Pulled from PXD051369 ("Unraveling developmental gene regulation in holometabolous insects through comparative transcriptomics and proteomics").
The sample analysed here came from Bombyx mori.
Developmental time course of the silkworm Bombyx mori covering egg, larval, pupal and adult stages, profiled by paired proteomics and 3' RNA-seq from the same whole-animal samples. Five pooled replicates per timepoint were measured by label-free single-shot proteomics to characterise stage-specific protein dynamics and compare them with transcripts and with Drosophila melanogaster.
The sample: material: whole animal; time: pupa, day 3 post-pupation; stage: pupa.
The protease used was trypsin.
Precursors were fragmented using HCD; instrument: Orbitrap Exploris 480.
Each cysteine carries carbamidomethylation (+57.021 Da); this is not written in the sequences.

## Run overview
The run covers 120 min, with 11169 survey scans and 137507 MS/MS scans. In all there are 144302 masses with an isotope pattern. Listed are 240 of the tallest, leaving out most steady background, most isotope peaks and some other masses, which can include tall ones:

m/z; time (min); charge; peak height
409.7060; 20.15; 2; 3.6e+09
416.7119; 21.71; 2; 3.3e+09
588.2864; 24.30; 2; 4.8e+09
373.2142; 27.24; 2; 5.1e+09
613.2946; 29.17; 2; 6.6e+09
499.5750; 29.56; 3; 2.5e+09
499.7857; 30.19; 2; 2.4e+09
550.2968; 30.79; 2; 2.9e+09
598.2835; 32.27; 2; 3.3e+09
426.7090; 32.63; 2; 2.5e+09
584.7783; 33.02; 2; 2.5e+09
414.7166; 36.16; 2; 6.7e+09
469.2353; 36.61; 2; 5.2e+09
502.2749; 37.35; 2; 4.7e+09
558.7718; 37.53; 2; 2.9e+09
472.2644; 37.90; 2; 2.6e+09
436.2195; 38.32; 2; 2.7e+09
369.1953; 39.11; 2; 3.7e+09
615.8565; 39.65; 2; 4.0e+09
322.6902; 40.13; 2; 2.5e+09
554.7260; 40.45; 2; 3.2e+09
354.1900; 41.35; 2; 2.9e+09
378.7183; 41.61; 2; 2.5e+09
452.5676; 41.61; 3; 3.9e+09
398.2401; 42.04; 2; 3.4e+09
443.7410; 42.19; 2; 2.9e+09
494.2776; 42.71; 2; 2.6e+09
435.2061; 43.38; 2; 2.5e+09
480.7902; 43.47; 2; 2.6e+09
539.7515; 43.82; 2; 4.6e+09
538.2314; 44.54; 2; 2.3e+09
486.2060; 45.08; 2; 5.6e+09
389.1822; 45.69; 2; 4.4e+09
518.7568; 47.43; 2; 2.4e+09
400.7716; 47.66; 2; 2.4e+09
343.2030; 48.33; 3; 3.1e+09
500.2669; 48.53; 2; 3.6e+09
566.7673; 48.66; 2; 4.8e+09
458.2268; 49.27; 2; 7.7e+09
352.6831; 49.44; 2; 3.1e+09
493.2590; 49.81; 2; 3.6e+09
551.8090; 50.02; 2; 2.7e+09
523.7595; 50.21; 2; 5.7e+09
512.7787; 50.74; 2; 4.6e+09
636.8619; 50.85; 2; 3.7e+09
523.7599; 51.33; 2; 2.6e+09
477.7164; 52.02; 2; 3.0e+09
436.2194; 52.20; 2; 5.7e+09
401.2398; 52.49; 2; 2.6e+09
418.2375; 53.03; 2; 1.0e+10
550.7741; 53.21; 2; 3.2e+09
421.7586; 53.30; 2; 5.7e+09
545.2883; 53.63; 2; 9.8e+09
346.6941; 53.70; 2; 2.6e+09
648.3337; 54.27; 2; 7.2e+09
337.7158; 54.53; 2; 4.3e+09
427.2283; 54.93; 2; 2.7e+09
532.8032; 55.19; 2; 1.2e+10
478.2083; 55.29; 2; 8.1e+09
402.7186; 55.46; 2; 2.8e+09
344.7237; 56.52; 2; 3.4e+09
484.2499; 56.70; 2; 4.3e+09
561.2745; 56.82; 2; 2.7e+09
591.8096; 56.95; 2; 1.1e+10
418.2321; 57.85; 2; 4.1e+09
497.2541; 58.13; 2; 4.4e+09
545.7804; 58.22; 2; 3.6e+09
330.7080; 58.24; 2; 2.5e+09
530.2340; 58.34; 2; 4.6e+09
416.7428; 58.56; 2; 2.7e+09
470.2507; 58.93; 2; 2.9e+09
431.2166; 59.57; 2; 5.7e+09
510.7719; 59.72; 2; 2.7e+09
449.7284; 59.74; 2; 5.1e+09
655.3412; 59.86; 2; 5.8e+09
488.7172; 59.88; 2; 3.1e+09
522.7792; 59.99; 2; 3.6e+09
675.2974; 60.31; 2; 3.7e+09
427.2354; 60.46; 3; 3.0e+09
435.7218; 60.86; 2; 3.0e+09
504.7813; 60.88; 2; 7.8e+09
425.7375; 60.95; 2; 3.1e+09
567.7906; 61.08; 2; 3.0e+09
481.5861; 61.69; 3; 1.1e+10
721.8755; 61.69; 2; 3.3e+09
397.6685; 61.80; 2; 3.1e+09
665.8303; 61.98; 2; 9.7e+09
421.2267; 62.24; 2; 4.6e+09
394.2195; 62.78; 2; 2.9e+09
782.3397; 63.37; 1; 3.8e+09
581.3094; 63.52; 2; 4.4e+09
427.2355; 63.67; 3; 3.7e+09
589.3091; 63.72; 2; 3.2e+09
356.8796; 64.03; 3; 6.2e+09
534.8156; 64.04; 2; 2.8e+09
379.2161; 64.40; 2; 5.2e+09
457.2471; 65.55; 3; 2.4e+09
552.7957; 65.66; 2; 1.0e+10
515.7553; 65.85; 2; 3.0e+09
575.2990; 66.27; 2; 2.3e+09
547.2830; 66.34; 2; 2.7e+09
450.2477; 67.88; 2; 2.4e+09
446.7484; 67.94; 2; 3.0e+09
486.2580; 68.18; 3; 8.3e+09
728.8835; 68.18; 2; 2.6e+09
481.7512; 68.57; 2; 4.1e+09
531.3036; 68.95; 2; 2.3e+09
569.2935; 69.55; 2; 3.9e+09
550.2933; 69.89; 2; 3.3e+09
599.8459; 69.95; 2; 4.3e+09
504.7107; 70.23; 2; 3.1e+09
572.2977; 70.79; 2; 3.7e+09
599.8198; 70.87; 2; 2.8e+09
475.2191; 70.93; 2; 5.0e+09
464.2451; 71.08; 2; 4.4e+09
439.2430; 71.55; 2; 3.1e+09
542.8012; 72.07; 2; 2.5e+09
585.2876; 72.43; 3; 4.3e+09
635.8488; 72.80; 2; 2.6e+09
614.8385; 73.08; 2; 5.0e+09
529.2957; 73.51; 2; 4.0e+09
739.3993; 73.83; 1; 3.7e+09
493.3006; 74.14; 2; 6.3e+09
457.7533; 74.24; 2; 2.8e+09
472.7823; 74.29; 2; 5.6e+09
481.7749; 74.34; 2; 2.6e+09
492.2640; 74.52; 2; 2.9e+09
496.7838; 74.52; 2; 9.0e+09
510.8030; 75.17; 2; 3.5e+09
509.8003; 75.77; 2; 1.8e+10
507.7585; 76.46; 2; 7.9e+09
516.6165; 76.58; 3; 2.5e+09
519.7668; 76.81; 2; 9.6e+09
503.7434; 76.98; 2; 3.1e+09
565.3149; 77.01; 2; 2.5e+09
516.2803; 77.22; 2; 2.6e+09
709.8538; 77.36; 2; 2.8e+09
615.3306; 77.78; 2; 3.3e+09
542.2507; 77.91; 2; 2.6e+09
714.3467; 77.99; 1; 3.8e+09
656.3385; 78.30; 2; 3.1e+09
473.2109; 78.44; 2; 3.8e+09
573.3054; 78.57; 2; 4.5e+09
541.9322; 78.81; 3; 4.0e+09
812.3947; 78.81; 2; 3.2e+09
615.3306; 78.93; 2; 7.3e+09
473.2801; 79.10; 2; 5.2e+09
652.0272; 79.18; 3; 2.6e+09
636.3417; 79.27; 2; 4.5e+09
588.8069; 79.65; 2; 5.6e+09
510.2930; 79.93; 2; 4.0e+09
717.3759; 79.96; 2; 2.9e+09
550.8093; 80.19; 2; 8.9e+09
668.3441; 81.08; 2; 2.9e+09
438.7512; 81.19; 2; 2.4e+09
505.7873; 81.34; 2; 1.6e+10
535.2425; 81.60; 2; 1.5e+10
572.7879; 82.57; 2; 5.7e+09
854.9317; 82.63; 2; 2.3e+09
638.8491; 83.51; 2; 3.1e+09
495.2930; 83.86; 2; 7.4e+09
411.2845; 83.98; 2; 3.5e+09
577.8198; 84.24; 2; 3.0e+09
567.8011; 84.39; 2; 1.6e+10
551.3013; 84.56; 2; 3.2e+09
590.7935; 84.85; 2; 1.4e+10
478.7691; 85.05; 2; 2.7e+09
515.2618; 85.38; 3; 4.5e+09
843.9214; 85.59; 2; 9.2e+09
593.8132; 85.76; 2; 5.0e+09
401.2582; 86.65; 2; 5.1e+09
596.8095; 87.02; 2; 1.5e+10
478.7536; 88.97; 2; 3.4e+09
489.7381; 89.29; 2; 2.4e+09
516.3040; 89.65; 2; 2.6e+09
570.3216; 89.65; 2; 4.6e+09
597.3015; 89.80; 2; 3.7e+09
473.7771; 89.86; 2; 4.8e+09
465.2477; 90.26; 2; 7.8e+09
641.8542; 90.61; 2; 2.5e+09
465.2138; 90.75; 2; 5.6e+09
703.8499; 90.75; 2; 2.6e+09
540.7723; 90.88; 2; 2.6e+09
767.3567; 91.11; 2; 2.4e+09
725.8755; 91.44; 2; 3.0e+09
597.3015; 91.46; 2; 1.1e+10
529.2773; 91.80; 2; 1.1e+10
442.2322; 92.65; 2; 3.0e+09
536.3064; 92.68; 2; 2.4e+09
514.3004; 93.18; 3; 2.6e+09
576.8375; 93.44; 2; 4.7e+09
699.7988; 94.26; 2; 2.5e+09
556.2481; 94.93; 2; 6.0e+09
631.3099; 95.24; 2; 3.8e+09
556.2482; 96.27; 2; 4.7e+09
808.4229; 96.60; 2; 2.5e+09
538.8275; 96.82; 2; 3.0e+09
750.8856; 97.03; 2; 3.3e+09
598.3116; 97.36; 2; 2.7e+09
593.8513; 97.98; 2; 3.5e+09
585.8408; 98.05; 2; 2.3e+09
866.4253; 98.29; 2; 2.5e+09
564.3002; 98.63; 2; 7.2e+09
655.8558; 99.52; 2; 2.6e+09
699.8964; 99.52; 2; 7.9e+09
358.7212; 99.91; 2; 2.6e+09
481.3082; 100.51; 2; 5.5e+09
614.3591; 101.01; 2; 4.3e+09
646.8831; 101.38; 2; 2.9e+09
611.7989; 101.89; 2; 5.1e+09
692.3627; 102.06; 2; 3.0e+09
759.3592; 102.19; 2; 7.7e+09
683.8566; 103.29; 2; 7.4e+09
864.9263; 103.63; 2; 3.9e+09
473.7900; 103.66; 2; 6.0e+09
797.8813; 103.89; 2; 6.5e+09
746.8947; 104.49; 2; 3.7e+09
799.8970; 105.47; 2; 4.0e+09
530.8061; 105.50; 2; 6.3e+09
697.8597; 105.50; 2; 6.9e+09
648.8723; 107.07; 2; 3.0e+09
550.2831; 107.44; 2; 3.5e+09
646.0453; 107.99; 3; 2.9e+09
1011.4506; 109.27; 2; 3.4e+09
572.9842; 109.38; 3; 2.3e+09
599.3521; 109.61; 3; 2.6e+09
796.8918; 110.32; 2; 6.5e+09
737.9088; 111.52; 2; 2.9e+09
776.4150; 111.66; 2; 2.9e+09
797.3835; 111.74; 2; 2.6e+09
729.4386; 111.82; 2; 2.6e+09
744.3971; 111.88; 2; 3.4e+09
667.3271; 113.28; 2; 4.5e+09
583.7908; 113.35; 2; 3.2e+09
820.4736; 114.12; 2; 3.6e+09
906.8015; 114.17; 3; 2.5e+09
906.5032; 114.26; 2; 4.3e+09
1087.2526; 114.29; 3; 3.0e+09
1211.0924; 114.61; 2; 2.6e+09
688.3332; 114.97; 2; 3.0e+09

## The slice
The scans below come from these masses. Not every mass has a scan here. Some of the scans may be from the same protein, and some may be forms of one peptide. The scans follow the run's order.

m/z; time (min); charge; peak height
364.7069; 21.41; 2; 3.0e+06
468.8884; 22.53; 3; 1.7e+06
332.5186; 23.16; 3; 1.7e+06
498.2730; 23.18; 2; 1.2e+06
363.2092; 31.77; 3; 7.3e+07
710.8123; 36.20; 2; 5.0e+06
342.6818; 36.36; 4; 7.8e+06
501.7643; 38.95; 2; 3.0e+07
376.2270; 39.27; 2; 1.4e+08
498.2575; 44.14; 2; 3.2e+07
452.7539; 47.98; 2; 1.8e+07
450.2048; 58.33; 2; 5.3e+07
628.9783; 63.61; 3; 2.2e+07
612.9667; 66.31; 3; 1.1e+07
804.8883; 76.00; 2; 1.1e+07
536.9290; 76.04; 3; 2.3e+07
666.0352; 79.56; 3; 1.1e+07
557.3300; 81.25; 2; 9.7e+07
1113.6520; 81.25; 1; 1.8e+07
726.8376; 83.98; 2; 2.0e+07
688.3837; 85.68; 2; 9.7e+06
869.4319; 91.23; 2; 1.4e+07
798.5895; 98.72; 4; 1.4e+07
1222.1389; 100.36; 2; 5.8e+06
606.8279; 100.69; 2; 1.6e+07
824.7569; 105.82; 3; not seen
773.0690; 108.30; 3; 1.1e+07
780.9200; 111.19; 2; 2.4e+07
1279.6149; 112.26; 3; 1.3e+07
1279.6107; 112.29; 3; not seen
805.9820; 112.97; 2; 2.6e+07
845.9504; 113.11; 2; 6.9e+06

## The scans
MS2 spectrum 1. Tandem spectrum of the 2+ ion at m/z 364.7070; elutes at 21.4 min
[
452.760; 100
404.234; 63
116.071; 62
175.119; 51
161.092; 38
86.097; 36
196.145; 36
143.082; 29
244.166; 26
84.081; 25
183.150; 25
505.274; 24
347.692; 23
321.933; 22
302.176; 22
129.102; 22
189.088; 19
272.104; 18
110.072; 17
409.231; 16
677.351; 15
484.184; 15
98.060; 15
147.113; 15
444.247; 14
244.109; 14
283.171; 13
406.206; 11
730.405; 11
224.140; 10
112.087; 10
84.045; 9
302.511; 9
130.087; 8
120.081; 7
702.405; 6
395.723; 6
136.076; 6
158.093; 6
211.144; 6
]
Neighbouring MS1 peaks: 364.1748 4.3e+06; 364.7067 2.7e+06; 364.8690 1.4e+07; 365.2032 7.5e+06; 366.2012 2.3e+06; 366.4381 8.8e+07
Annotation: y1+ (175.119), y4+ (406.206), y1-NH3+ (158.093), K-NH3 immonium (84.081), R-NH3 immonium (112.087)
Rank 1: KPPSGSR
Match probability: 40%
From: Uncharacterized protein (A0A8R2M8A5), if the peptide is right

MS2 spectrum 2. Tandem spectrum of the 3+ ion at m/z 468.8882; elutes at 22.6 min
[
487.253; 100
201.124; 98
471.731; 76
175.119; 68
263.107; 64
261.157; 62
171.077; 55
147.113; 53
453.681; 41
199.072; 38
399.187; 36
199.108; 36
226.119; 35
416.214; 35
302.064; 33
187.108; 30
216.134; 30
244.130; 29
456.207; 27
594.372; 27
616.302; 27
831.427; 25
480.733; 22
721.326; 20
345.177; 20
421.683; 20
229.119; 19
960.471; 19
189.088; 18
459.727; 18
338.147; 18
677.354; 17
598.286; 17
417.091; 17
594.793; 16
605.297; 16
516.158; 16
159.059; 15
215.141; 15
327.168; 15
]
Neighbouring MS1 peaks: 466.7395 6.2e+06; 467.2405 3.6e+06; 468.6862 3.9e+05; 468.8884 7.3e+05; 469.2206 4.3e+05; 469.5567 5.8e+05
Annotation: y1+ (147.113), y2+ (261.157), y4+ (487.253), y4++ (244.130), y5+ (616.302), y7+ (831.427), y7++ (416.214), y8+ (960.471), y8++ (480.733), y10++ (594.793), y5-H2O+ (598.286), y8-H2O++ (471.731), b2-H2O+ (199.072), a2+ (189.088), int(DI-CO) (201.124), int(SK) (216.134), int(DI) (229.119), int(ESK-H2O) (327.168), int(ESK) (345.177)
Rank 1: ESDIESKEPENK
Match probability: 99%
From: Putative inorganic phosphate cotransporter (101746043, A0A8R1WJ17)

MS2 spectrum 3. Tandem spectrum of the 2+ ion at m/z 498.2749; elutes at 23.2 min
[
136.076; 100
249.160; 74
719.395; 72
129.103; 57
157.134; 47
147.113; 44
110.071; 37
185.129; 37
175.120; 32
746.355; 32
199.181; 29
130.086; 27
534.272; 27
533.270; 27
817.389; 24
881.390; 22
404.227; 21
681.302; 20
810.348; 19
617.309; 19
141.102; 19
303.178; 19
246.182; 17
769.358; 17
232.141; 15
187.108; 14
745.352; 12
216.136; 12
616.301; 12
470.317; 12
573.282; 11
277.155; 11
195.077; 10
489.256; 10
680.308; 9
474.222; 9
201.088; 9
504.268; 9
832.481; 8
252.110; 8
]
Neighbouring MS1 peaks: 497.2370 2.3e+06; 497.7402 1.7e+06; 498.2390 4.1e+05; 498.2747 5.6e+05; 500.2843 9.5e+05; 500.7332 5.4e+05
Annotation: y1+ (147.113), y2+ (246.182), y4+ (504.268), y6+ (719.395), y7+ (832.481), b2+ (277.155), y1-H2O+ (129.103), y1-NH3+ (130.086), a2+ (249.160), int(SKEE) (474.222), Y immonium (136.076)
Rank 1: YISKEEVK
Match probability: 99%
From: Putative inorganic phosphate cotransporter (101746043, A0A8R1WJ17)
Likely interfering peptide: LAEM(ox)ETAGR [z=2] - y1+ (175.120), b2+ (185.129), y2+ (232.141), y3+ (303.178), y4+ (404.227), y5+ (533.270), y6+ (680.308)

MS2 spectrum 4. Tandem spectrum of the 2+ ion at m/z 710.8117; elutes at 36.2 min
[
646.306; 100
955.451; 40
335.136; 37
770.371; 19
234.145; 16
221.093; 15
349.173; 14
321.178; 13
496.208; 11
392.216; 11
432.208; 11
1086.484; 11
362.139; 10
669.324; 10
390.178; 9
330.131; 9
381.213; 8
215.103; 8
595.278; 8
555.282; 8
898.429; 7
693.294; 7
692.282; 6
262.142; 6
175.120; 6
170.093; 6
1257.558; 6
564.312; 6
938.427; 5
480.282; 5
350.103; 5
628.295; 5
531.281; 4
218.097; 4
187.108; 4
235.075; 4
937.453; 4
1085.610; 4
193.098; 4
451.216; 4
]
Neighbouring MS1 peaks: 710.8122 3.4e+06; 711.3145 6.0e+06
Annotation: y2+ (234.145), y3+ (321.178), y4+ (392.216), y5+ (555.282), y6+ (669.324), y7+ (770.371), y8+ (898.429), y9+ (955.451), y10+ (1086.484), y12+ (1257.558), b2+ (221.093), b3+ (335.136), y9-NH3+ (938.427), a2+ (193.098)
Rank 1: YGNMGQTNYASSK
Match probability: 99%
From: (3R)-3-hydroxyacyl-CoA dehydrogenase (A0A8R1WIH7)

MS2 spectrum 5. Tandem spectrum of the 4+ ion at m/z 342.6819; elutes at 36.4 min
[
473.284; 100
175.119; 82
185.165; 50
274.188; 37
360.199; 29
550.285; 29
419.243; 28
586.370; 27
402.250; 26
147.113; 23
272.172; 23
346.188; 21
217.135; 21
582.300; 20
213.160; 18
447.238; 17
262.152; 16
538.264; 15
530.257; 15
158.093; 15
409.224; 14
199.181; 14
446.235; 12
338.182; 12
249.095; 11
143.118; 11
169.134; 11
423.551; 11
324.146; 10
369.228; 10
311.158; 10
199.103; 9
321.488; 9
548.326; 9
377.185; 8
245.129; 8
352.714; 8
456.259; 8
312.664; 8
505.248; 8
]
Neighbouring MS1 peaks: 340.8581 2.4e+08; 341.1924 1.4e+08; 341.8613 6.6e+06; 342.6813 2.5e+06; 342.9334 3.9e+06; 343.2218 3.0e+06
Annotation: y1+ (175.119), y3+ (419.243), y4+ (550.285), y10+++ (423.551), b4+ (456.259), y1-NH3+ (158.093), a2+ (143.118), prec-H2O++++ (338.182)
Rank 1: VAERPQHMLMR
Match probability: 99%
From: Ribonucleoside-diphosphate reductase (101741714, A0A8R2ALM6)

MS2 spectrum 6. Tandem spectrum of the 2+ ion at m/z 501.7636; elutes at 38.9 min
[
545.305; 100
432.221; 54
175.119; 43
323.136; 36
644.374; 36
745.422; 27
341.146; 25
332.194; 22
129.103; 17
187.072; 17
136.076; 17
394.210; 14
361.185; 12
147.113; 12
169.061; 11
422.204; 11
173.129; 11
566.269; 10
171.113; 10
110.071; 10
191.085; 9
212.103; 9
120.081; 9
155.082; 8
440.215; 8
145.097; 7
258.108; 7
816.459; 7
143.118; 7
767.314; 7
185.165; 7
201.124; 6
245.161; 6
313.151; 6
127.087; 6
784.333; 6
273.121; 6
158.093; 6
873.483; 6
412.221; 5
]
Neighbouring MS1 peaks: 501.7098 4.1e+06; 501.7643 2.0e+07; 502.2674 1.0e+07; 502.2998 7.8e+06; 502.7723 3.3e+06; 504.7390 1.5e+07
Annotation: y1+ (175.119), y3+ (361.185), y4+ (432.221), y5+ (545.305), y6+ (644.374), y7+ (745.422), y8+ (816.459), y9+ (873.483), b2+ (187.072), b3+ (258.108), y1-NH3+ (158.093), y2-NH3+ (273.121), b2-H2O+ (169.061), b4-H2O+ (341.146), b5-H2O+ (440.215), int(TV-CO) (173.129), int(TV) (201.124)
Rank 1: EGATVIAADR
Match probability: 99%
From: (3R)-3-hydroxyacyl-CoA dehydrogenase (A0A8R1WIH7)

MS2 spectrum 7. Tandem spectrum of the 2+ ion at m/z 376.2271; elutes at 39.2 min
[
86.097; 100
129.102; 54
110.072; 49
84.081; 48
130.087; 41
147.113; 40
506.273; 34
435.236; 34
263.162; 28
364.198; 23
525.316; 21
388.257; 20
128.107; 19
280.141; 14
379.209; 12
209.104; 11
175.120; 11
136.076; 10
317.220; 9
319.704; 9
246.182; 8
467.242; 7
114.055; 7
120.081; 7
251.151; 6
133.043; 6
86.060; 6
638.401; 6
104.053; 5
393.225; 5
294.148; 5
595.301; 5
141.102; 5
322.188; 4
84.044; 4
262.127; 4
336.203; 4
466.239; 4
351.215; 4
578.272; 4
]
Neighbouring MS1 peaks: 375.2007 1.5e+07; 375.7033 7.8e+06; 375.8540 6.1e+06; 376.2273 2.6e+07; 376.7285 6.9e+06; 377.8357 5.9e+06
Annotation: y1+ (147.113), y2+ (246.182), y3+ (317.220), y4+ (388.257), y5+ (525.316), y5++ (263.162), y6+ (638.401), y6++ (319.704), b1+ (114.055), b3+ (364.198), b4+ (435.236), b5+ (506.273), y1-H2O+ (129.102), y1-NH3+ (130.087), a1+ (86.060), a3+ (336.203), int(HA) (209.104), int(LH) (251.151), int(HAA) (280.141), int(LHA) (322.188), int(HAAV) (379.209), int(LHAA) (393.225), K-NH3 immonium (84.081), L/I immonium (86.097), H immonium (110.072)
Rank 1: (ac)-ALHAAVK
Match probability: 99%
From: V-type proton ATPase subunit F (732987, Q1HPT5)

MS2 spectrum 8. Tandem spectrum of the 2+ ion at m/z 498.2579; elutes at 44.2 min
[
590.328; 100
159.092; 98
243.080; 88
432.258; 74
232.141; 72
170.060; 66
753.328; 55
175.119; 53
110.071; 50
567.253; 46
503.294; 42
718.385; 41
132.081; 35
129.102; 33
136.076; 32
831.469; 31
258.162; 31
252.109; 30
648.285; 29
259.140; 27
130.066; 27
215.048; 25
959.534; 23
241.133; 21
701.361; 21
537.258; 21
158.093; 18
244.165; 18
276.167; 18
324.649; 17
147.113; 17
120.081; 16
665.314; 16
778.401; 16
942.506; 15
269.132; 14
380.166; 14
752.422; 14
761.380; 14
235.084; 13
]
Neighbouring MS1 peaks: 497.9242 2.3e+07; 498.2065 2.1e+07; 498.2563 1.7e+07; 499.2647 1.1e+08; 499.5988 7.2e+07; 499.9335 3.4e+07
Annotation: none made
Rank 1: no reliable match

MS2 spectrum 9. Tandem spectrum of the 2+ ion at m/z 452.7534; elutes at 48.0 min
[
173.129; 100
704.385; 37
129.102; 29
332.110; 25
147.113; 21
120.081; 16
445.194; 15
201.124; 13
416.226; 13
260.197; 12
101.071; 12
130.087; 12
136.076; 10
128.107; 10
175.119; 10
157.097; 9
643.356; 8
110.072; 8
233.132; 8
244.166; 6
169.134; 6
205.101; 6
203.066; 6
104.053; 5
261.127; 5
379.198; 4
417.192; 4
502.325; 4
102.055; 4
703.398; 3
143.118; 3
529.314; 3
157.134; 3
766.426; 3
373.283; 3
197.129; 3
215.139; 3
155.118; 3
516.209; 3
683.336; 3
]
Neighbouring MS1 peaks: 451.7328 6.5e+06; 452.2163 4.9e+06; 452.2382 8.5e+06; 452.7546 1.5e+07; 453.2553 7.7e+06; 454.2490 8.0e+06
Annotation: y1+ (147.113), y2+ (260.197), y3+ (373.283), y4+ (502.325), y6+ (704.385), b2+ (201.124), y1-H2O+ (129.102), y1-NH3+ (130.087), a2+ (173.129), int(SD) (203.066), int(SDE) (332.110), int(SDEI) (445.194), E immonium (102.055)
Rank 1: TVSDEIIK
Match probability: 99%
From: Fatty acid desaturase (692518, Q75PL6)

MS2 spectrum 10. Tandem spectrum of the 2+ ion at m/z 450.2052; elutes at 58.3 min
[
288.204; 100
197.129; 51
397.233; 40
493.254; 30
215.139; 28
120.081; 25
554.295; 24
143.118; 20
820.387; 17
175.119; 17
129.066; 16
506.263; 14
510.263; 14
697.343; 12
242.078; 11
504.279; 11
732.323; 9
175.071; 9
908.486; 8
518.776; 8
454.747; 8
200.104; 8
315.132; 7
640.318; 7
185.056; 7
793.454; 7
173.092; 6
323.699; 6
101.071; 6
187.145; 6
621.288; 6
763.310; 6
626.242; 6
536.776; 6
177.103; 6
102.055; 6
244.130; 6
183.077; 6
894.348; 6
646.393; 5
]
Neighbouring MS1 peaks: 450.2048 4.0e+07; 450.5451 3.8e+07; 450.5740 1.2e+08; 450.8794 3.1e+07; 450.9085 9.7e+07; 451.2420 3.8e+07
Annotation: y1+ (175.119), y5+ (493.254), y6+ (640.318), y7+ (697.343), b2-H2O+ (185.056), b3-H2O+ (242.078), a2+ (175.071), F immonium (120.081)
Rank 1: DSGFGGFGR
Match probability: 99%
From: Hemolymph protein (100313494, D0V479)

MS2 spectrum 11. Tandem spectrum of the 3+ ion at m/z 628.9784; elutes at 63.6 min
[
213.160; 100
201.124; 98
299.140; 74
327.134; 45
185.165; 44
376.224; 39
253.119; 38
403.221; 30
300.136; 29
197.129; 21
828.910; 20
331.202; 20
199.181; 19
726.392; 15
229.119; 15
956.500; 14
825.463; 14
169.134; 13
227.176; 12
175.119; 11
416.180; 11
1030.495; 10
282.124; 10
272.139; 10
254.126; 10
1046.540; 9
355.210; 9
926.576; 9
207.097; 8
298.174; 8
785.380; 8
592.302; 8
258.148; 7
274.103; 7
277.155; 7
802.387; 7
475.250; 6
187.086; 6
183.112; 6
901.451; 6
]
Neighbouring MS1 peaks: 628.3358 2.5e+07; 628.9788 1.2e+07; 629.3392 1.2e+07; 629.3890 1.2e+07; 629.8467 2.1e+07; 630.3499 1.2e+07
Annotation: y9+ (1046.540), y10++ (592.302), y15++ (828.910), b2+ (229.119), y2-H2O+ (258.148), a2+ (201.124)
Rank 1: DISSLADHGIDEDKIEK
Match probability: 90%
From: Hemolymph protein (100313494, D0V479)

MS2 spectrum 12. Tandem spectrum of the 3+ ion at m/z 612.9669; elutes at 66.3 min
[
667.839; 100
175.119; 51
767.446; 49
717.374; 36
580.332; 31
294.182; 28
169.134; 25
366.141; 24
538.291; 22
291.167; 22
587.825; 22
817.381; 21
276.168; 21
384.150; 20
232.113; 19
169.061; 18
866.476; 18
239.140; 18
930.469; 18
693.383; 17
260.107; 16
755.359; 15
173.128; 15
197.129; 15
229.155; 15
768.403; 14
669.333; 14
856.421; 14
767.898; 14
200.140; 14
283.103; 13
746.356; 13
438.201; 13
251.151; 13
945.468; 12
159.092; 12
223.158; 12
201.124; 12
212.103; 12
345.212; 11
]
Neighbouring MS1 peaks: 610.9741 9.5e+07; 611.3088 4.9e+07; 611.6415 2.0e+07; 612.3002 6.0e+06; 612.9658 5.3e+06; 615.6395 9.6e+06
Annotation: none made
Rank 1: unidentified

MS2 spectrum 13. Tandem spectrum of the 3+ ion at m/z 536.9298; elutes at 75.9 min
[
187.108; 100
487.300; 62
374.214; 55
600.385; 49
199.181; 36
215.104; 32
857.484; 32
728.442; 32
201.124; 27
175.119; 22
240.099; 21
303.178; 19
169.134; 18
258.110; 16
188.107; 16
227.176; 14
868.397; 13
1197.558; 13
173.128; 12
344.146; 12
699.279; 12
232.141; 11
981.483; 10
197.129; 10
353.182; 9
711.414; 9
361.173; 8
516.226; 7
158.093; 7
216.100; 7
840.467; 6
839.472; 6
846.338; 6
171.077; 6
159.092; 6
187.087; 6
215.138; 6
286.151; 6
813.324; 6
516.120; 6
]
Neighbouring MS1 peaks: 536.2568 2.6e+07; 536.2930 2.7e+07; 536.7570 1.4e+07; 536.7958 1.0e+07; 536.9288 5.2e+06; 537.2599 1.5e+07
Annotation: y1+ (175.119), y6+ (868.397), y7+ (981.483), y9+ (1197.558), b2+ (216.100), y1-NH3+ (158.093), y5-H2O++ (361.173)
Rank 1: NTPVSEIEECFKR
Match probability: 90%
From: V-type proton ATPase subunit F (732987, Q1HPT5)
Likely interfering peptide: DVEQLIAAGR [z=2] - b2+ (215.104), y2+ (232.141), y3+ (303.178), b3+ (344.146), y4+ (374.214), y5+ (487.300), y6+ (600.385), y7+ (728.442), y8+ (857.484)

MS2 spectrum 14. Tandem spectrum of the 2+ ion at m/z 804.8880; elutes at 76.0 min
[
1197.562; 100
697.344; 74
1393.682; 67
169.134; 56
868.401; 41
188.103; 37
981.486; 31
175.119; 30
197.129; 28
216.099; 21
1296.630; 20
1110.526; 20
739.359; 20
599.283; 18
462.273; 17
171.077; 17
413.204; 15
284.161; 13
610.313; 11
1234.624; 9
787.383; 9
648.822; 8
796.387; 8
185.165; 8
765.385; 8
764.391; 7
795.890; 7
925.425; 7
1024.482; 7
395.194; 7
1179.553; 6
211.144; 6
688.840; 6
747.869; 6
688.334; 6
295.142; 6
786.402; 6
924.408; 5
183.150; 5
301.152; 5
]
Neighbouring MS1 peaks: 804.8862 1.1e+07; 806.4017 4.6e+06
Same neutral mass as scan 13, in a different charge state and at about the same time. Shared peaks include that scan's b2+, y1+, y6+, y7+ and y9+.
Annotation: y1+ (175.119), y4+ (610.313), y5+ (739.359), y6+ (868.401), y7+ (981.486), y8+ (1110.526), y9+ (1197.562), y9++ (599.283), y10+ (1296.630), y10++ (648.822), y11+ (1393.682), y11++ (697.344), y12++ (747.869), b2+ (216.099), y9-H2O+ (1179.553), y11-H2O++ (688.334), b3-H2O+ (295.142), b4-NH3+ (395.194), a2+ (188.103), prec-H2O++ (795.890), int(PV-CO) (169.134), int(PV) (197.129), int(PVS) (284.161), int(PVSE) (413.204), y11-H2O++ 13C (688.840), prec-H2O++ 13C (796.387)
Rank 1: NTPVSEIEECFKR
Match probability: 99%
From: V-type proton ATPase subunit F (732987, Q1HPT5)

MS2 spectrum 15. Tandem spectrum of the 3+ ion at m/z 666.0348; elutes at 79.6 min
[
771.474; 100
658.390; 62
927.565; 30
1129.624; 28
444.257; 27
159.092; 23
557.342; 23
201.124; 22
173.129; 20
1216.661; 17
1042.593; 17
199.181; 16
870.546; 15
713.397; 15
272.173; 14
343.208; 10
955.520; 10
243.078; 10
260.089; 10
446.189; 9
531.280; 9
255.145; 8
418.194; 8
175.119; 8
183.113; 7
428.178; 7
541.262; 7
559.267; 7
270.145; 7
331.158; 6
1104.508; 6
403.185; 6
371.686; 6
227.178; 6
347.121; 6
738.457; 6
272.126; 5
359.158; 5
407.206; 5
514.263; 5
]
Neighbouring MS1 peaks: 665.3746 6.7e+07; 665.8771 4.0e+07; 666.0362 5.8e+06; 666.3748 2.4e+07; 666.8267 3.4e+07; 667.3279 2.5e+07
Annotation: b10++ (514.263), b7-H2O++ (371.686), b8-H2O++ (407.206)
Rank 1: HVIDAHSAPVPSVLEIPSK
Match probability: 50%
Close rivals: LASASADGTVRLWAPRAPR selected as M+1 [15%]
More than one peptide fits the precursor and some of the fragments.
From: V-type proton ATPase subunit F (732987, Q1HPT5), if the peptide is right
Likely interfering peptide: LSSDGVLTITAPR [z=2] - y1+ (175.119), b2+ (201.124), y2+ (272.173), y3+ (343.208), b4+ (403.185), y4+ (444.257), y5+ (557.342), y6+ (658.390), y7+ (771.474), y8+ (870.546), y9+ (927.565), y10+ (1042.593), y11+ (1129.624), y12+ (1216.661)

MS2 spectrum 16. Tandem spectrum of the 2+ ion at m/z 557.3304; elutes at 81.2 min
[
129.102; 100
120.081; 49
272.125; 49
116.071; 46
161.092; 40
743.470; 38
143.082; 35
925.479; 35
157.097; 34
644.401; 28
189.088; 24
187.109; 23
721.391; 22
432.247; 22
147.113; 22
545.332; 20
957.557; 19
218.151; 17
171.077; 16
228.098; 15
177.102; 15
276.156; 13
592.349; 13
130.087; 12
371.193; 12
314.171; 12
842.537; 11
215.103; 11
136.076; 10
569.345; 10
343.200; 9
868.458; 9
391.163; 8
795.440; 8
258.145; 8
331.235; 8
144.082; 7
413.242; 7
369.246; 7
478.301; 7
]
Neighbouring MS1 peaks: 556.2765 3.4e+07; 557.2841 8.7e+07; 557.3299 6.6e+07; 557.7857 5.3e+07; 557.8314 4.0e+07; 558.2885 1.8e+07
Annotation: y1+ (147.113), y2+ (276.156), y4+ (432.247), y5+ (545.332), y6+ (644.401), y7+ (743.470), y8+ (842.537), y9+ (957.557), b2+ (157.097), b3+ (272.125), b4+ (371.193), y1-NH3+ (130.087), y2-H2O+ (258.145), a2+ (129.102), a4+ (343.200), int(VD-CO) (187.109), int(VD) (215.103), int(VDV) (314.171), int(VDVV) (413.242)
Rank 1: GVDVVVLGVEK
Match probability: 99%
From: Proteasome subunit alpha type (692896, Q2F5X2)
Likely interfering peptide: STGFENFLAK [z=2] - b2+ (189.088), y2+ (218.151), y3+ (331.235), y4+ (478.301), y5+ (592.349), y6+ (721.391), y7+ (868.458), y8+ (925.479)

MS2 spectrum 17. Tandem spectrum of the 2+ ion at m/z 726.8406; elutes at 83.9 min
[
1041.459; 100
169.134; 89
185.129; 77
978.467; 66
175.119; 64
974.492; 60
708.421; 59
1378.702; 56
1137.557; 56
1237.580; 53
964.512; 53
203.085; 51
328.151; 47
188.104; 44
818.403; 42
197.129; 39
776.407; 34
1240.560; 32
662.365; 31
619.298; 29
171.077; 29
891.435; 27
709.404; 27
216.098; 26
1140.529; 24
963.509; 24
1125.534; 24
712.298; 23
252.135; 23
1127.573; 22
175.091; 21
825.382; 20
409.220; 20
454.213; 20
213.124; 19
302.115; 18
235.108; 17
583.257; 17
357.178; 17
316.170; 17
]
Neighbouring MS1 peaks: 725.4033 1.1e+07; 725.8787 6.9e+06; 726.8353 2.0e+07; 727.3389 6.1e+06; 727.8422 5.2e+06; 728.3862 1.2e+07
Compared with scan 14, the neutral mass is about 156.09 Da lighter. The peaks in common include that scan's b2+. Moved by the same mass: scan 14's y4+ to 454.213 (y3+ here), y5+ to 583.257 (y4+ here), y6+ to 712.298 (y5+ here), y7+ to 825.382 (y6+ here), y9+ to 1041.459 (y8+ here).
Annotation: y3+ (454.213), y4+ (583.257), y5+ (712.298), y6+ (825.382), y8+ (1041.459), y9+ (1140.529), y10+ (1237.580), y10++ (619.298), b2+ (216.098), a2+ (188.104)
Rank 1: NTPVSEIEECFK
Match probability: 99%
From: V-type proton ATPase subunit F (732987, Q1HPT5)

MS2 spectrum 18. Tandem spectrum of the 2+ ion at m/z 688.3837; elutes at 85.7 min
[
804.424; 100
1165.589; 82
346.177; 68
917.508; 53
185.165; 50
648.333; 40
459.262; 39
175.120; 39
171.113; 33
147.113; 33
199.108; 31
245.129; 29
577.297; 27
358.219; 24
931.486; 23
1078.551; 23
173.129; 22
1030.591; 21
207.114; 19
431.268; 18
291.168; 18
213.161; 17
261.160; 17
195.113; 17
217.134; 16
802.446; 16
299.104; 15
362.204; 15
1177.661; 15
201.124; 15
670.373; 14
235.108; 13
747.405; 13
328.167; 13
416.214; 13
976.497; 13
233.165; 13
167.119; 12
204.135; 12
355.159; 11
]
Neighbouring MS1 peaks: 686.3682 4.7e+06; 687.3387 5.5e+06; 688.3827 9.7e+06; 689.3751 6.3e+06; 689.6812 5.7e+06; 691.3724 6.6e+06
Annotation: y1+ (147.113), y2+ (204.135), y3+ (291.168), y4+ (362.204), y7+ (577.297), y8+ (648.333), y9+ (747.405), y10+ (804.424), y11+ (917.508), y12+ (1030.591), y13+ (1177.661), b2+ (199.108), b3+ (346.177), b4+ (459.262), b3-H2O+ (328.167), a2+ (171.113), a4+ (431.268), int(PF-CO) (217.134), int(FL-CO) (233.165), int(PF) (245.129), int(FL) (261.160)
Rank 1: TPFLIGVAGGTASGK
Match probability: 99%
From: uridine/cytidine kinase (A0A8R2C745)
Likely interfering peptide: VISFEEQVASIR [z=2] - y1+ (175.120), b2+ (213.161), y7+ (802.446), y8+ (931.486), y9+ (1078.551), y10+ (1165.589)

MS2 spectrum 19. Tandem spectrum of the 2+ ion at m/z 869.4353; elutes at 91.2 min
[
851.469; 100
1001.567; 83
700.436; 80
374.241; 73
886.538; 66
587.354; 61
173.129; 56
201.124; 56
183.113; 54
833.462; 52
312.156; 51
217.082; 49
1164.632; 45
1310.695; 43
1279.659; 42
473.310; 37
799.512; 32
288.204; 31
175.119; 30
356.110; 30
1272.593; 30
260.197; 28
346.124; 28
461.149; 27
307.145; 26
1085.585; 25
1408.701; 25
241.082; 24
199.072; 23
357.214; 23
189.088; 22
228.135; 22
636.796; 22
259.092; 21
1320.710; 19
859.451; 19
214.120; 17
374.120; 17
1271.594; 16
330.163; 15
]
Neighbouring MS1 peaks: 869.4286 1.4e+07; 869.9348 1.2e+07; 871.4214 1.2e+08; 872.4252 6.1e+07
Annotation: y2+ (260.197), y3+ (374.241), y4+ (473.310), y5+ (587.354), y6+ (700.436), y7+ (799.512), y8+ (886.538), y9+ (1001.567), y10+ (1164.632), y11+ (1279.659), y12+ (1408.701), b2+ (201.124), y3-NH3+ (357.214), b2-H2O+ (183.113), b3-H2O+ (312.156), a2+ (173.129), int(SE-CO) (189.088), int(SE-H2O) (199.072), int(NV) (214.120), int(SE) (217.082), int(LN) (228.135), int(EE-H2O) (241.082), int(EE) (259.092), int(SEE) (346.124), int(EED-H2O) (356.110), int(EED) (374.120)
Rank 1: LSEEDYDSVLNVNLK
Match probability: 99%
From: (3R)-3-hydroxyacyl-CoA dehydrogenase (A0A8R1WIH7)

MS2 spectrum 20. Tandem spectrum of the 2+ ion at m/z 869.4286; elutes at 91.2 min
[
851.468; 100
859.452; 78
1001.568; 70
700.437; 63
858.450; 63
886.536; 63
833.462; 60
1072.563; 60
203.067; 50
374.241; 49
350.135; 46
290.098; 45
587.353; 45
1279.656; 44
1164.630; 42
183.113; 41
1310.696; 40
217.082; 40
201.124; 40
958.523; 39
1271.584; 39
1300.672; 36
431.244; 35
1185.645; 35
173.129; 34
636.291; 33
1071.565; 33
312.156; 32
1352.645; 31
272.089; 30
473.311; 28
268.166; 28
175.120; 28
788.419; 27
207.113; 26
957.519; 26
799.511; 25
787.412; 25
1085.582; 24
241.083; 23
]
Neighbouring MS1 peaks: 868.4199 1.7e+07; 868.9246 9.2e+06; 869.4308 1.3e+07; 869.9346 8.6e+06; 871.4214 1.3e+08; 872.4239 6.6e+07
Same precursor as scan 19 and at about the same time. Recurring here: scan 19's y4+, y5+, y6+, y7+, y8+, y9+, y10+ and y11+.
Annotation: y3+ (374.241), y4+ (473.311), y5+ (587.353), y6+ (700.437), y7+ (799.511), y8+ (886.536), y9+ (1001.568), y10+ (1164.630), y11+ (1279.656), b2+ (201.124), b2-H2O+ (183.113), b3-H2O+ (312.156), a2+ (173.129)
Rank 1: LSEEDYDSVLNVNLK
Match probability: 99%
From: (3R)-3-hydroxyacyl-CoA dehydrogenase (A0A8R1WIH7)
Likely interfering peptide: SDSFDLNVALQDHFK [z=2] - b2+ (203.067), b3+ (290.098), y3+ (431.244), y6+ (787.412), y7+ (858.450), y8+ (957.519), y9+ (1071.565)

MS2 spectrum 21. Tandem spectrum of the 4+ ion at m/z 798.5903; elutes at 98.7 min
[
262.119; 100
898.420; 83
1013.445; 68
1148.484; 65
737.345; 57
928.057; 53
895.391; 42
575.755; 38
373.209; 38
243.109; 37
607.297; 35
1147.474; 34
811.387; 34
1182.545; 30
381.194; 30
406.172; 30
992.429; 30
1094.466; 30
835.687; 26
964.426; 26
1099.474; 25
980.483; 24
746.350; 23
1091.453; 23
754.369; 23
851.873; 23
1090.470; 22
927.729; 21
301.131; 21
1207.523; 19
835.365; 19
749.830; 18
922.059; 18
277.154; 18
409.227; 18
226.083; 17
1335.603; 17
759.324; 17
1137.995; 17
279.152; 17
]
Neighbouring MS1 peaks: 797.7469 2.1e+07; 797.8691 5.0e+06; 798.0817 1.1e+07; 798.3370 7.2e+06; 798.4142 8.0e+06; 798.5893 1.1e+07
Annotation: y6+ (607.297), y7+ (754.369), y8+ (811.387), y9+ (898.420), y10+ (1013.445), y11++ (575.755), y12+ (1207.523), y15++ (749.830), y17++ (851.873), y18++ (895.391), y20++ (992.429), y22++ (1094.466), y23++ (1137.995), y25+++ (835.365), y28+++ (927.729), b3+ (262.119), y7-NH3+ (737.345), int(NSGF) (406.172), y28+++ 13C (928.057)
Rank 1: GFGFGGYDNSGFGHSGFGSFGHDSGFGGFGNR selected as M+2
Match probability: 98%
From: Hemolymph protein (100313494, D0V479)

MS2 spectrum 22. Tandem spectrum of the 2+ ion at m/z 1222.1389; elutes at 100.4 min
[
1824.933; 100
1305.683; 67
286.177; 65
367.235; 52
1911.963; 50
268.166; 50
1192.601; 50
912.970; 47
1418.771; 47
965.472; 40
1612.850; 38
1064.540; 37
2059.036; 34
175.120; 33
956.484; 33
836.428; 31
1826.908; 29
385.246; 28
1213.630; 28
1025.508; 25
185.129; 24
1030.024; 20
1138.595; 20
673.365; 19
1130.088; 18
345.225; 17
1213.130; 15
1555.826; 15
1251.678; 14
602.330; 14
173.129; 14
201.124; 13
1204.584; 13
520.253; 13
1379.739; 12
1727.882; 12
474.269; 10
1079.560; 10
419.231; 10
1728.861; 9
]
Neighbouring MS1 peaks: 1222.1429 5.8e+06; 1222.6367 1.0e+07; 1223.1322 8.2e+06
Annotation: y1+ (175.120), y3+ (345.225), y4+ (474.269), y5+ (602.330), y6+ (673.365), y7+ (836.428), y8+ (965.472), y9+ (1064.540), y10+ (1192.601), y11+ (1305.683), y12+ (1418.771), y13+ (1555.826), y14+ (1612.850), y15+ (1727.882), y16+ (1824.933), y16++ (912.970), y17+ (1911.963), y17++ (956.484), y18+ (2059.036), y18++ (1030.024), y19++ (1079.560), y20++ (1130.088), b2+ (185.129), b3+ (286.177), b4+ (385.246), b10+ (1025.508), b11+ (1138.595), b12+ (1251.678), b13+ (1379.739), b3-H2O+ (268.166), b4-H2O+ (367.235), prec-H2O++ (1213.130), prec-NH3++ (1213.630), int(TV-CO) (173.129), int(TV) (201.124), int(PDGHL) (520.253)
Rank 1: AITVFSPDGHLLQVEYAQEAVR
Match probability: 99%
From: Proteasome subunit alpha type (692896, Q2F5X2)

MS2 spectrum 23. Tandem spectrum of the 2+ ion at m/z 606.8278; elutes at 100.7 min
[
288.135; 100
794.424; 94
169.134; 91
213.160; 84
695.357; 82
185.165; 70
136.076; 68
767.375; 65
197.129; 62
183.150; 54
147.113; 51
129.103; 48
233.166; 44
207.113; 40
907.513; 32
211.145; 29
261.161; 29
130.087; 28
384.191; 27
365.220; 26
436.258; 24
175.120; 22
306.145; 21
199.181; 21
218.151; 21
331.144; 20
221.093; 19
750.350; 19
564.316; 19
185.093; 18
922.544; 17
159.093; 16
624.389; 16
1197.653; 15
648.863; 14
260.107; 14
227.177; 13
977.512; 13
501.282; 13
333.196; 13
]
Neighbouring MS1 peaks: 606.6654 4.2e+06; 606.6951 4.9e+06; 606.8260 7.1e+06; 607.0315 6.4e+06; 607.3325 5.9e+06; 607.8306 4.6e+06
Annotation: y1+ (147.113), y2+ (218.151), y3+ (365.220), y4+ (436.258), y5+ (564.316), y6+ (695.357), y7+ (794.424), y8+ (907.513), b3+ (306.145), y1-H2O+ (129.103), y1-NH3+ (130.087), b3-H2O+ (288.135), int(MQA) (331.144)
Rank 1: GTFLVMQAFAK
Match probability: 99%
From: (3R)-3-hydroxyacyl-CoA dehydrogenase (A0A8R1WIH7)

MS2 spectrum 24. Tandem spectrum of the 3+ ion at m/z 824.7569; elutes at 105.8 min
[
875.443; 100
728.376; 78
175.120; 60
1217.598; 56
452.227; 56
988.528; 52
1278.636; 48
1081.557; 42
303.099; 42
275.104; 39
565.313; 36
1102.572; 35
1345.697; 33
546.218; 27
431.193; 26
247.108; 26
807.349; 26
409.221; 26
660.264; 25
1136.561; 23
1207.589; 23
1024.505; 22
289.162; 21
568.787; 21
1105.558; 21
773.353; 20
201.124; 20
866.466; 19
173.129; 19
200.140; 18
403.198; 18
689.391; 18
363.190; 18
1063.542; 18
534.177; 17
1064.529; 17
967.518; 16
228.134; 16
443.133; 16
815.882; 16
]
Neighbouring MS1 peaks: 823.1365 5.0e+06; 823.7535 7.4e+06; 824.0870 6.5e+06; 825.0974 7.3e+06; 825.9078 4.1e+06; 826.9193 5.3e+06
Annotation: y3+ (363.190), y7+ (866.466), y8+ (967.518), y9+ (1081.557), b11+ (1136.561), b11++ (568.787), b12+ (1207.589), b13+ (1278.636), y9-H2O+ (1063.542), y9-NH3+ (1064.529)
Rank 1: VSIGIHGEDIDAAINTYNLLSEK
Match probability: 90%
From: Ribonucleoside-diphosphate reductase (101741714, A0A8R2ALM6)

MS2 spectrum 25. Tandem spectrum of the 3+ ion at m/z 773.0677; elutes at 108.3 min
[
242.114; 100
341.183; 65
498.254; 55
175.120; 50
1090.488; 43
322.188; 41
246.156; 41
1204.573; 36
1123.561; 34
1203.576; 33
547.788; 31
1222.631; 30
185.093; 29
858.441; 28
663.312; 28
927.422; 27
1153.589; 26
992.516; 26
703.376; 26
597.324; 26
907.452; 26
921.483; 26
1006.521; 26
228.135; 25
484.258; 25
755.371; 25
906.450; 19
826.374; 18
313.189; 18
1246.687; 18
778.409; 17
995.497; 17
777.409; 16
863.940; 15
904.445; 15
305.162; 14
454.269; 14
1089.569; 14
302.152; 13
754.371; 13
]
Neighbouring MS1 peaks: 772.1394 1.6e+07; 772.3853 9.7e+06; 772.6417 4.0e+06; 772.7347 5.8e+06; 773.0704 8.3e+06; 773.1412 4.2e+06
Annotation: y1+ (175.120), y2+ (246.156), y7+ (703.376), y9+ (921.483), y10+ (992.516), y11+ (1123.561), y12+ (1222.631), b7+ (858.441), b8+ (995.497), b8++ (498.254), b9++ (547.788), b10++ (597.324), int(VMA) (302.152)
Rank 1: KICLLDDHVVMAFAGLTADAR selected as M+1
Match probability: 90%
From: Proteasome subunit alpha type (692896, Q2F5X2)

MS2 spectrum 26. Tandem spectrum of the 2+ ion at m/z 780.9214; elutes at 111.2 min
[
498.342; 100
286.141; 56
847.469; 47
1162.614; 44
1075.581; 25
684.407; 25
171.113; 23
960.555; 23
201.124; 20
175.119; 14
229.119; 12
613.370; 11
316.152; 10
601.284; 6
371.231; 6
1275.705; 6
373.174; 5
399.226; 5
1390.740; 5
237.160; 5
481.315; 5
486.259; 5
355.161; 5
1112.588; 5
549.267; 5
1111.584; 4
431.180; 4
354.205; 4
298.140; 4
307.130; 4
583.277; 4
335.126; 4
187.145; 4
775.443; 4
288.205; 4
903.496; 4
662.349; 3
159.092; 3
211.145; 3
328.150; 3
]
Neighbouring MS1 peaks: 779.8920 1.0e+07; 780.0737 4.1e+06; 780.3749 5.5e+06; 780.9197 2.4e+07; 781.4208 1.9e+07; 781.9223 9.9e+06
Annotation: y1+ (175.119), y2+ (288.205), y4+ (498.342), y5+ (613.370), y6+ (684.407), y7+ (847.469), y8+ (960.555), y9+ (1075.581), y10+ (1162.614), y11+ (1275.705), b2+ (171.113), b3+ (286.141), b4+ (399.226), b5+ (486.259), b6+ (601.284), y4-NH3+ (481.315), b6-H2O+ (583.277), a4+ (371.231), int(LS) (201.124), int(PI) (211.145), int(LD) (229.119), int(DLS-H2O) (298.140), int(DLS) (316.152), int(DLSD) (431.180)
Rank 1: GLDLSDLYADPILR
Match probability: 99%
From: Fatty acid desaturase (692518, Q75PL6)

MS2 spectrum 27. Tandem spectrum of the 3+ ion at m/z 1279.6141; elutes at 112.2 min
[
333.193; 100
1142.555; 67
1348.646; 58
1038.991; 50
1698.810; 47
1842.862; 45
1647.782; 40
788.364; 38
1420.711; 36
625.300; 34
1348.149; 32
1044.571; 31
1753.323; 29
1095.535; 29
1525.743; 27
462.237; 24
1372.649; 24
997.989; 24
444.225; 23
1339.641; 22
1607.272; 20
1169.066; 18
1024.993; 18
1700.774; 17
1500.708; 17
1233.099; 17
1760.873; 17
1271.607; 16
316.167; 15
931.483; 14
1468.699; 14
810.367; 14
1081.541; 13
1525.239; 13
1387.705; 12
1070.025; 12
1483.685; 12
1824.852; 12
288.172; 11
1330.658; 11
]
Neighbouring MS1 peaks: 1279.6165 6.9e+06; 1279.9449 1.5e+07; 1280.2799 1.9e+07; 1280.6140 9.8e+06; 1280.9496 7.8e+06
Annotation: y2+ (333.193), y3+ (462.237), y4+ (625.300), y5+ (788.364), y9+ (1142.555), y10+ (1271.607), y11+ (1372.649), y12+ (1500.708), y13+ (1647.782), y14+ (1760.873), y16++ (997.989), y18++ (1070.025), b8+ (931.483), b9+ (1044.571), b13+ (1420.711), b15+ (1698.810), b17+ (1842.862), b19++ (1038.991), b20++ (1095.535), b21++ (1169.066), b22++ (1233.099), b24++ (1348.149), b27++ (1468.699), b28++ (1525.239), y2-NH3+ (316.167), y3-H2O+ (444.225), y12-NH3+ (1483.685), b17-H2O+ (1824.852), b24-NH3++ (1339.641), b24++ 13C (1348.646), b28++ 13C (1525.743)
Rank 1: RPFGISCLIGGFDYDGSPHLFQTEPSGIYYEWK
Match probability: 99%
From: Proteasome subunit alpha type (692896, Q2F5X2)

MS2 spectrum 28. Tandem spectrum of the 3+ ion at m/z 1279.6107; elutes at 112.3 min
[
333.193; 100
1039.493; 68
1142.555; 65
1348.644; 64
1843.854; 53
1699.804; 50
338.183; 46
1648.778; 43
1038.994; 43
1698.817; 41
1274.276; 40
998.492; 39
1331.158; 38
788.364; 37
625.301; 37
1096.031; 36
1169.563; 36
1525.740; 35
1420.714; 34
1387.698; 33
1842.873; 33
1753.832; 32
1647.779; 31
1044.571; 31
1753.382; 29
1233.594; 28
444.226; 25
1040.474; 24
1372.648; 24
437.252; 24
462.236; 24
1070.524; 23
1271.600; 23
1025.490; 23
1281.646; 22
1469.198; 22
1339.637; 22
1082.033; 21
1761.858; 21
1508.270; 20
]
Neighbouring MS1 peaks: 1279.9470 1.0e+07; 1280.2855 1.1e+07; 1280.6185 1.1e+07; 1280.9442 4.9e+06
Same precursor as scan 27 and at about the same time. Recurring here: that scan's y2+, y3+, y4+, y5+, y9+, y10+, y11+ and y13+.
Annotation: y2+ (333.193), y3+ (462.236), y4+ (625.301), y5+ (788.364), y9+ (1142.555), y10+ (1271.600), y11+ (1372.648), y13+ (1647.779), b9+ (1044.571), b13+ (1420.714), b15+ (1698.817), b17+ (1842.873), b19++ (1038.994), y3-H2O+ (444.226), b24-NH3++ (1339.637), b19++ 13C (1039.493), y13+ 13C (1648.778)
Rank 1: RPFGISCLIGGFDYDGSPHLFQTEPSGIYYEWK
Match probability: 90%
From: Proteasome subunit alpha type (692896, Q2F5X2)

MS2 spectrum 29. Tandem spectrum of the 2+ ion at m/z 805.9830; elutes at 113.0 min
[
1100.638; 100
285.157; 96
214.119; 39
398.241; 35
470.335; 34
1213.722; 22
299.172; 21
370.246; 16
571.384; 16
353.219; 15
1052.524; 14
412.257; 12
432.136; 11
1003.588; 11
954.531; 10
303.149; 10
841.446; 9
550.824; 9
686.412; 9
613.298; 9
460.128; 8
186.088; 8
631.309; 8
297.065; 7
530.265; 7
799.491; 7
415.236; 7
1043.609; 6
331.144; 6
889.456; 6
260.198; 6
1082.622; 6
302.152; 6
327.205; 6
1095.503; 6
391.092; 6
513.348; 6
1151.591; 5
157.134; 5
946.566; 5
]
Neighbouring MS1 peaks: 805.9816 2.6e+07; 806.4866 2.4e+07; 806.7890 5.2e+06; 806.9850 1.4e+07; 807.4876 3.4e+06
Annotation: y2+ (260.198), y4+ (470.335), y5+ (571.384), y6+ (686.412), y7+ (799.491), y8+ (946.566), y9+ (1003.588), y10+ (1100.638), y10++ (550.824), y11+ (1213.722), b2+ (214.119), b3+ (285.157), b4+ (398.241), y10-H2O+ (1082.622), a4+ (370.246), int(NA) (186.088), int(NAI) (299.172), int(PGF) (302.152), int(NAIL) (412.257), int(LPGF) (415.236), int(PGFID) (530.265), int(PGFIDT) (631.309)
Rank 1: VNAILPGFIDTPIIK
Match probability: 99%
From: (3R)-3-hydroxyacyl-CoA dehydrogenase (A0A8R1WIH7)

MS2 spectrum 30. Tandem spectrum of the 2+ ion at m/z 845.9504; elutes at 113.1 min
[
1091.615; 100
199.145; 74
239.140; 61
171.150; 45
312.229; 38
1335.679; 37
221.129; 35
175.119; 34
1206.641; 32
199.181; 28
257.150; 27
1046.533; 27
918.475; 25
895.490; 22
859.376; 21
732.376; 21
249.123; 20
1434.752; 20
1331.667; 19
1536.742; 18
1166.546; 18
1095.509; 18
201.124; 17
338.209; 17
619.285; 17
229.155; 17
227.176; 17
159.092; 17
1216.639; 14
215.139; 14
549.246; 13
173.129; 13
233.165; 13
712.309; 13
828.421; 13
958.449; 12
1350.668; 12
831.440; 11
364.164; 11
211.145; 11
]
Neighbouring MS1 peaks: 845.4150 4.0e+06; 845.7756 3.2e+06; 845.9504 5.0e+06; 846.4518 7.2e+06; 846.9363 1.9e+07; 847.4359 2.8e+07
Annotation: y1+ (175.119), y7+ (895.490), y9+ (1091.615), y10+ (1206.641), y11+ (1335.679), y12+ (1434.752), b2+ (257.150), b2-H2O+ (239.140), b3-H2O+ (338.209), a2+ (229.155)
Rank 1: (ac)-LTVEDPVTLEYITR
Match probability: 35%
From: Proteasome subunit alpha type (692896, Q2F5X2), if the peptide is right

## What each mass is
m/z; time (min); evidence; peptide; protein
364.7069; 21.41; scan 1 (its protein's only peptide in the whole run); KPPSGSR (only a guess); Uncharacterized protein (A0A8R2M8A5), if the peptide is right (rests on one peptide)
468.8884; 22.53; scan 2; ESDIESKEPENK; Putative inorganic phosphate cotransporter (A0A8R1WJ17)
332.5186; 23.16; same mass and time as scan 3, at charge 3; YISKEEVK; Putative inorganic phosphate cotransporter (A0A8R1WJ17)
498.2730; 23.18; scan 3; YISKEEVK; Putative inorganic phosphate cotransporter (A0A8R1WJ17)
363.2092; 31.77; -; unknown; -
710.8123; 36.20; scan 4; YGNMGQTNYASSK; (3R)-3-hydroxyacyl-CoA dehydrogenase (A0A8R1WIH7)
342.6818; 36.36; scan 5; VAERPQHMLMR; Ribonucleoside-diphosphate reductase (A0A8R2ALM6)
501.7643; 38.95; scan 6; EGATVIAADR; (3R)-3-hydroxyacyl-CoA dehydrogenase (A0A8R1WIH7)
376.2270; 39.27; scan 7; (ac)-ALHAAVK; V-type proton ATPase subunit F (Q1HPT5)
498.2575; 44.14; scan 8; unknown; -
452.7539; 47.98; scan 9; TVSDEIIK; Fatty acid desaturase (Q75PL6)
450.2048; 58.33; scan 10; DSGFGGFGR; Hemolymph protein (D0V479)
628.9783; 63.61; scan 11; DISSLADHGIDEDKIEK; Hemolymph protein (D0V479)
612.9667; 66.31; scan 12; unknown; -
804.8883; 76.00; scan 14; NTPVSEIEECFKR; V-type proton ATPase subunit F (Q1HPT5)
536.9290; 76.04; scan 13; NTPVSEIEECFKR; V-type proton ATPase subunit F (Q1HPT5)
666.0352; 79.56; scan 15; HVIDAHSAPVPSVLEIPSK (uncertain); V-type proton ATPase subunit F (Q1HPT5), if the peptide is right
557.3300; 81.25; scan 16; GVDVVVLGVEK; Proteasome subunit alpha type (Q2F5X2)
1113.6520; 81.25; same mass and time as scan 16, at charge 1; GVDVVVLGVEK; Proteasome subunit alpha type (Q2F5X2)
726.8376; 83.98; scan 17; NTPVSEIEECFK; V-type proton ATPase subunit F (Q1HPT5)
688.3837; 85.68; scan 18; TPFLIGVAGGTASGK; uridine/cytidine kinase (A0A8R2C745)
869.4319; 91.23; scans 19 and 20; LSEEDYDSVLNVNLK; (3R)-3-hydroxyacyl-CoA dehydrogenase (A0A8R1WIH7)
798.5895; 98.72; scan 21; GFGFGGYDNSGFGHSGFGSFGHDSGFGGFGNR selected as M+2; Hemolymph protein (D0V479)
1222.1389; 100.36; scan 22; AITVFSPDGHLLQVEYAQEAVR; Proteasome subunit alpha type (Q2F5X2)
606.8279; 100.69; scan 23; GTFLVMQAFAK; (3R)-3-hydroxyacyl-CoA dehydrogenase (A0A8R1WIH7)
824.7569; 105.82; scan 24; VSIGIHGEDIDAAINTYNLLSEK; Ribonucleoside-diphosphate reductase (A0A8R2ALM6)
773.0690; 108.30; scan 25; KICLLDDHVVMAFAGLTADAR selected as M+1; Proteasome subunit alpha type (Q2F5X2)
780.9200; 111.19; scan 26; GLDLSDLYADPILR; Fatty acid desaturase (Q75PL6)
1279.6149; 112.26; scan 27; RPFGISCLIGGFDYDGSPHLFQTEPSGIYYEWK; Proteasome subunit alpha type (Q2F5X2)
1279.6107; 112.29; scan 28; RPFGISCLIGGFDYDGSPHLFQTEPSGIYYEWK; Proteasome subunit alpha type (Q2F5X2)
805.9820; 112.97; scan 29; VNAILPGFIDTPIIK; (3R)-3-hydroxyacyl-CoA dehydrogenase (A0A8R1WIH7)
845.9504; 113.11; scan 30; (ac)-LTVEDPVTLEYITR (only a guess); Proteasome subunit alpha type (Q2F5X2), if the peptide is right

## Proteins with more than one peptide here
- Scans 2 and 3: 2 peptides of Putative inorganic phosphate cotransporter (101746043, A0A8R1WJ17). These scans cover residues 212-219 and 448-459 of its 470 residues.
- Scans 4, 6, 19, 20, 23 and 29: 5 peptides of (3R)-3-hydroxyacyl-CoA dehydrogenase (A0A8R1WIH7). These scans cover residues 31-40, 111-136, 157-169 and 190-204 of its 255 residues.
- Scans 5 and 24: 2 peptides of Ribonucleoside-diphosphate reductase (101741714, A0A8R2ALM6). These scans cover residues 170-203 of its 798 residues.
- Scans 7, 13, 14 and 17: 3 peptides of V-type proton ATPase subunit F (732987, Q1HPT5). These scans cover residues 2-8 and 46-58 of its 124 residues. Scan 15 may belong here too.
- Scans 9 and 26: 2 peptides of Fatty acid desaturase (692518, Q75PL6). These scans cover residues 168-181 and 308-315 of its 352 residues.
- Scans 10, 11 and 21: 3 peptides of Hemolymph protein (100313494, D0V479). These scans cover residues 42-73, 83-91 and 169-185 of its 215 residues.
- Scans 16, 22, 25, 27 and 28: 4 peptides of Proteasome subunit alpha type (692896, Q2F5X2). These scans cover residues 8-29, 39-49, 63-83 and 127-159 of its 249 residues. Scan 30 may belong here too.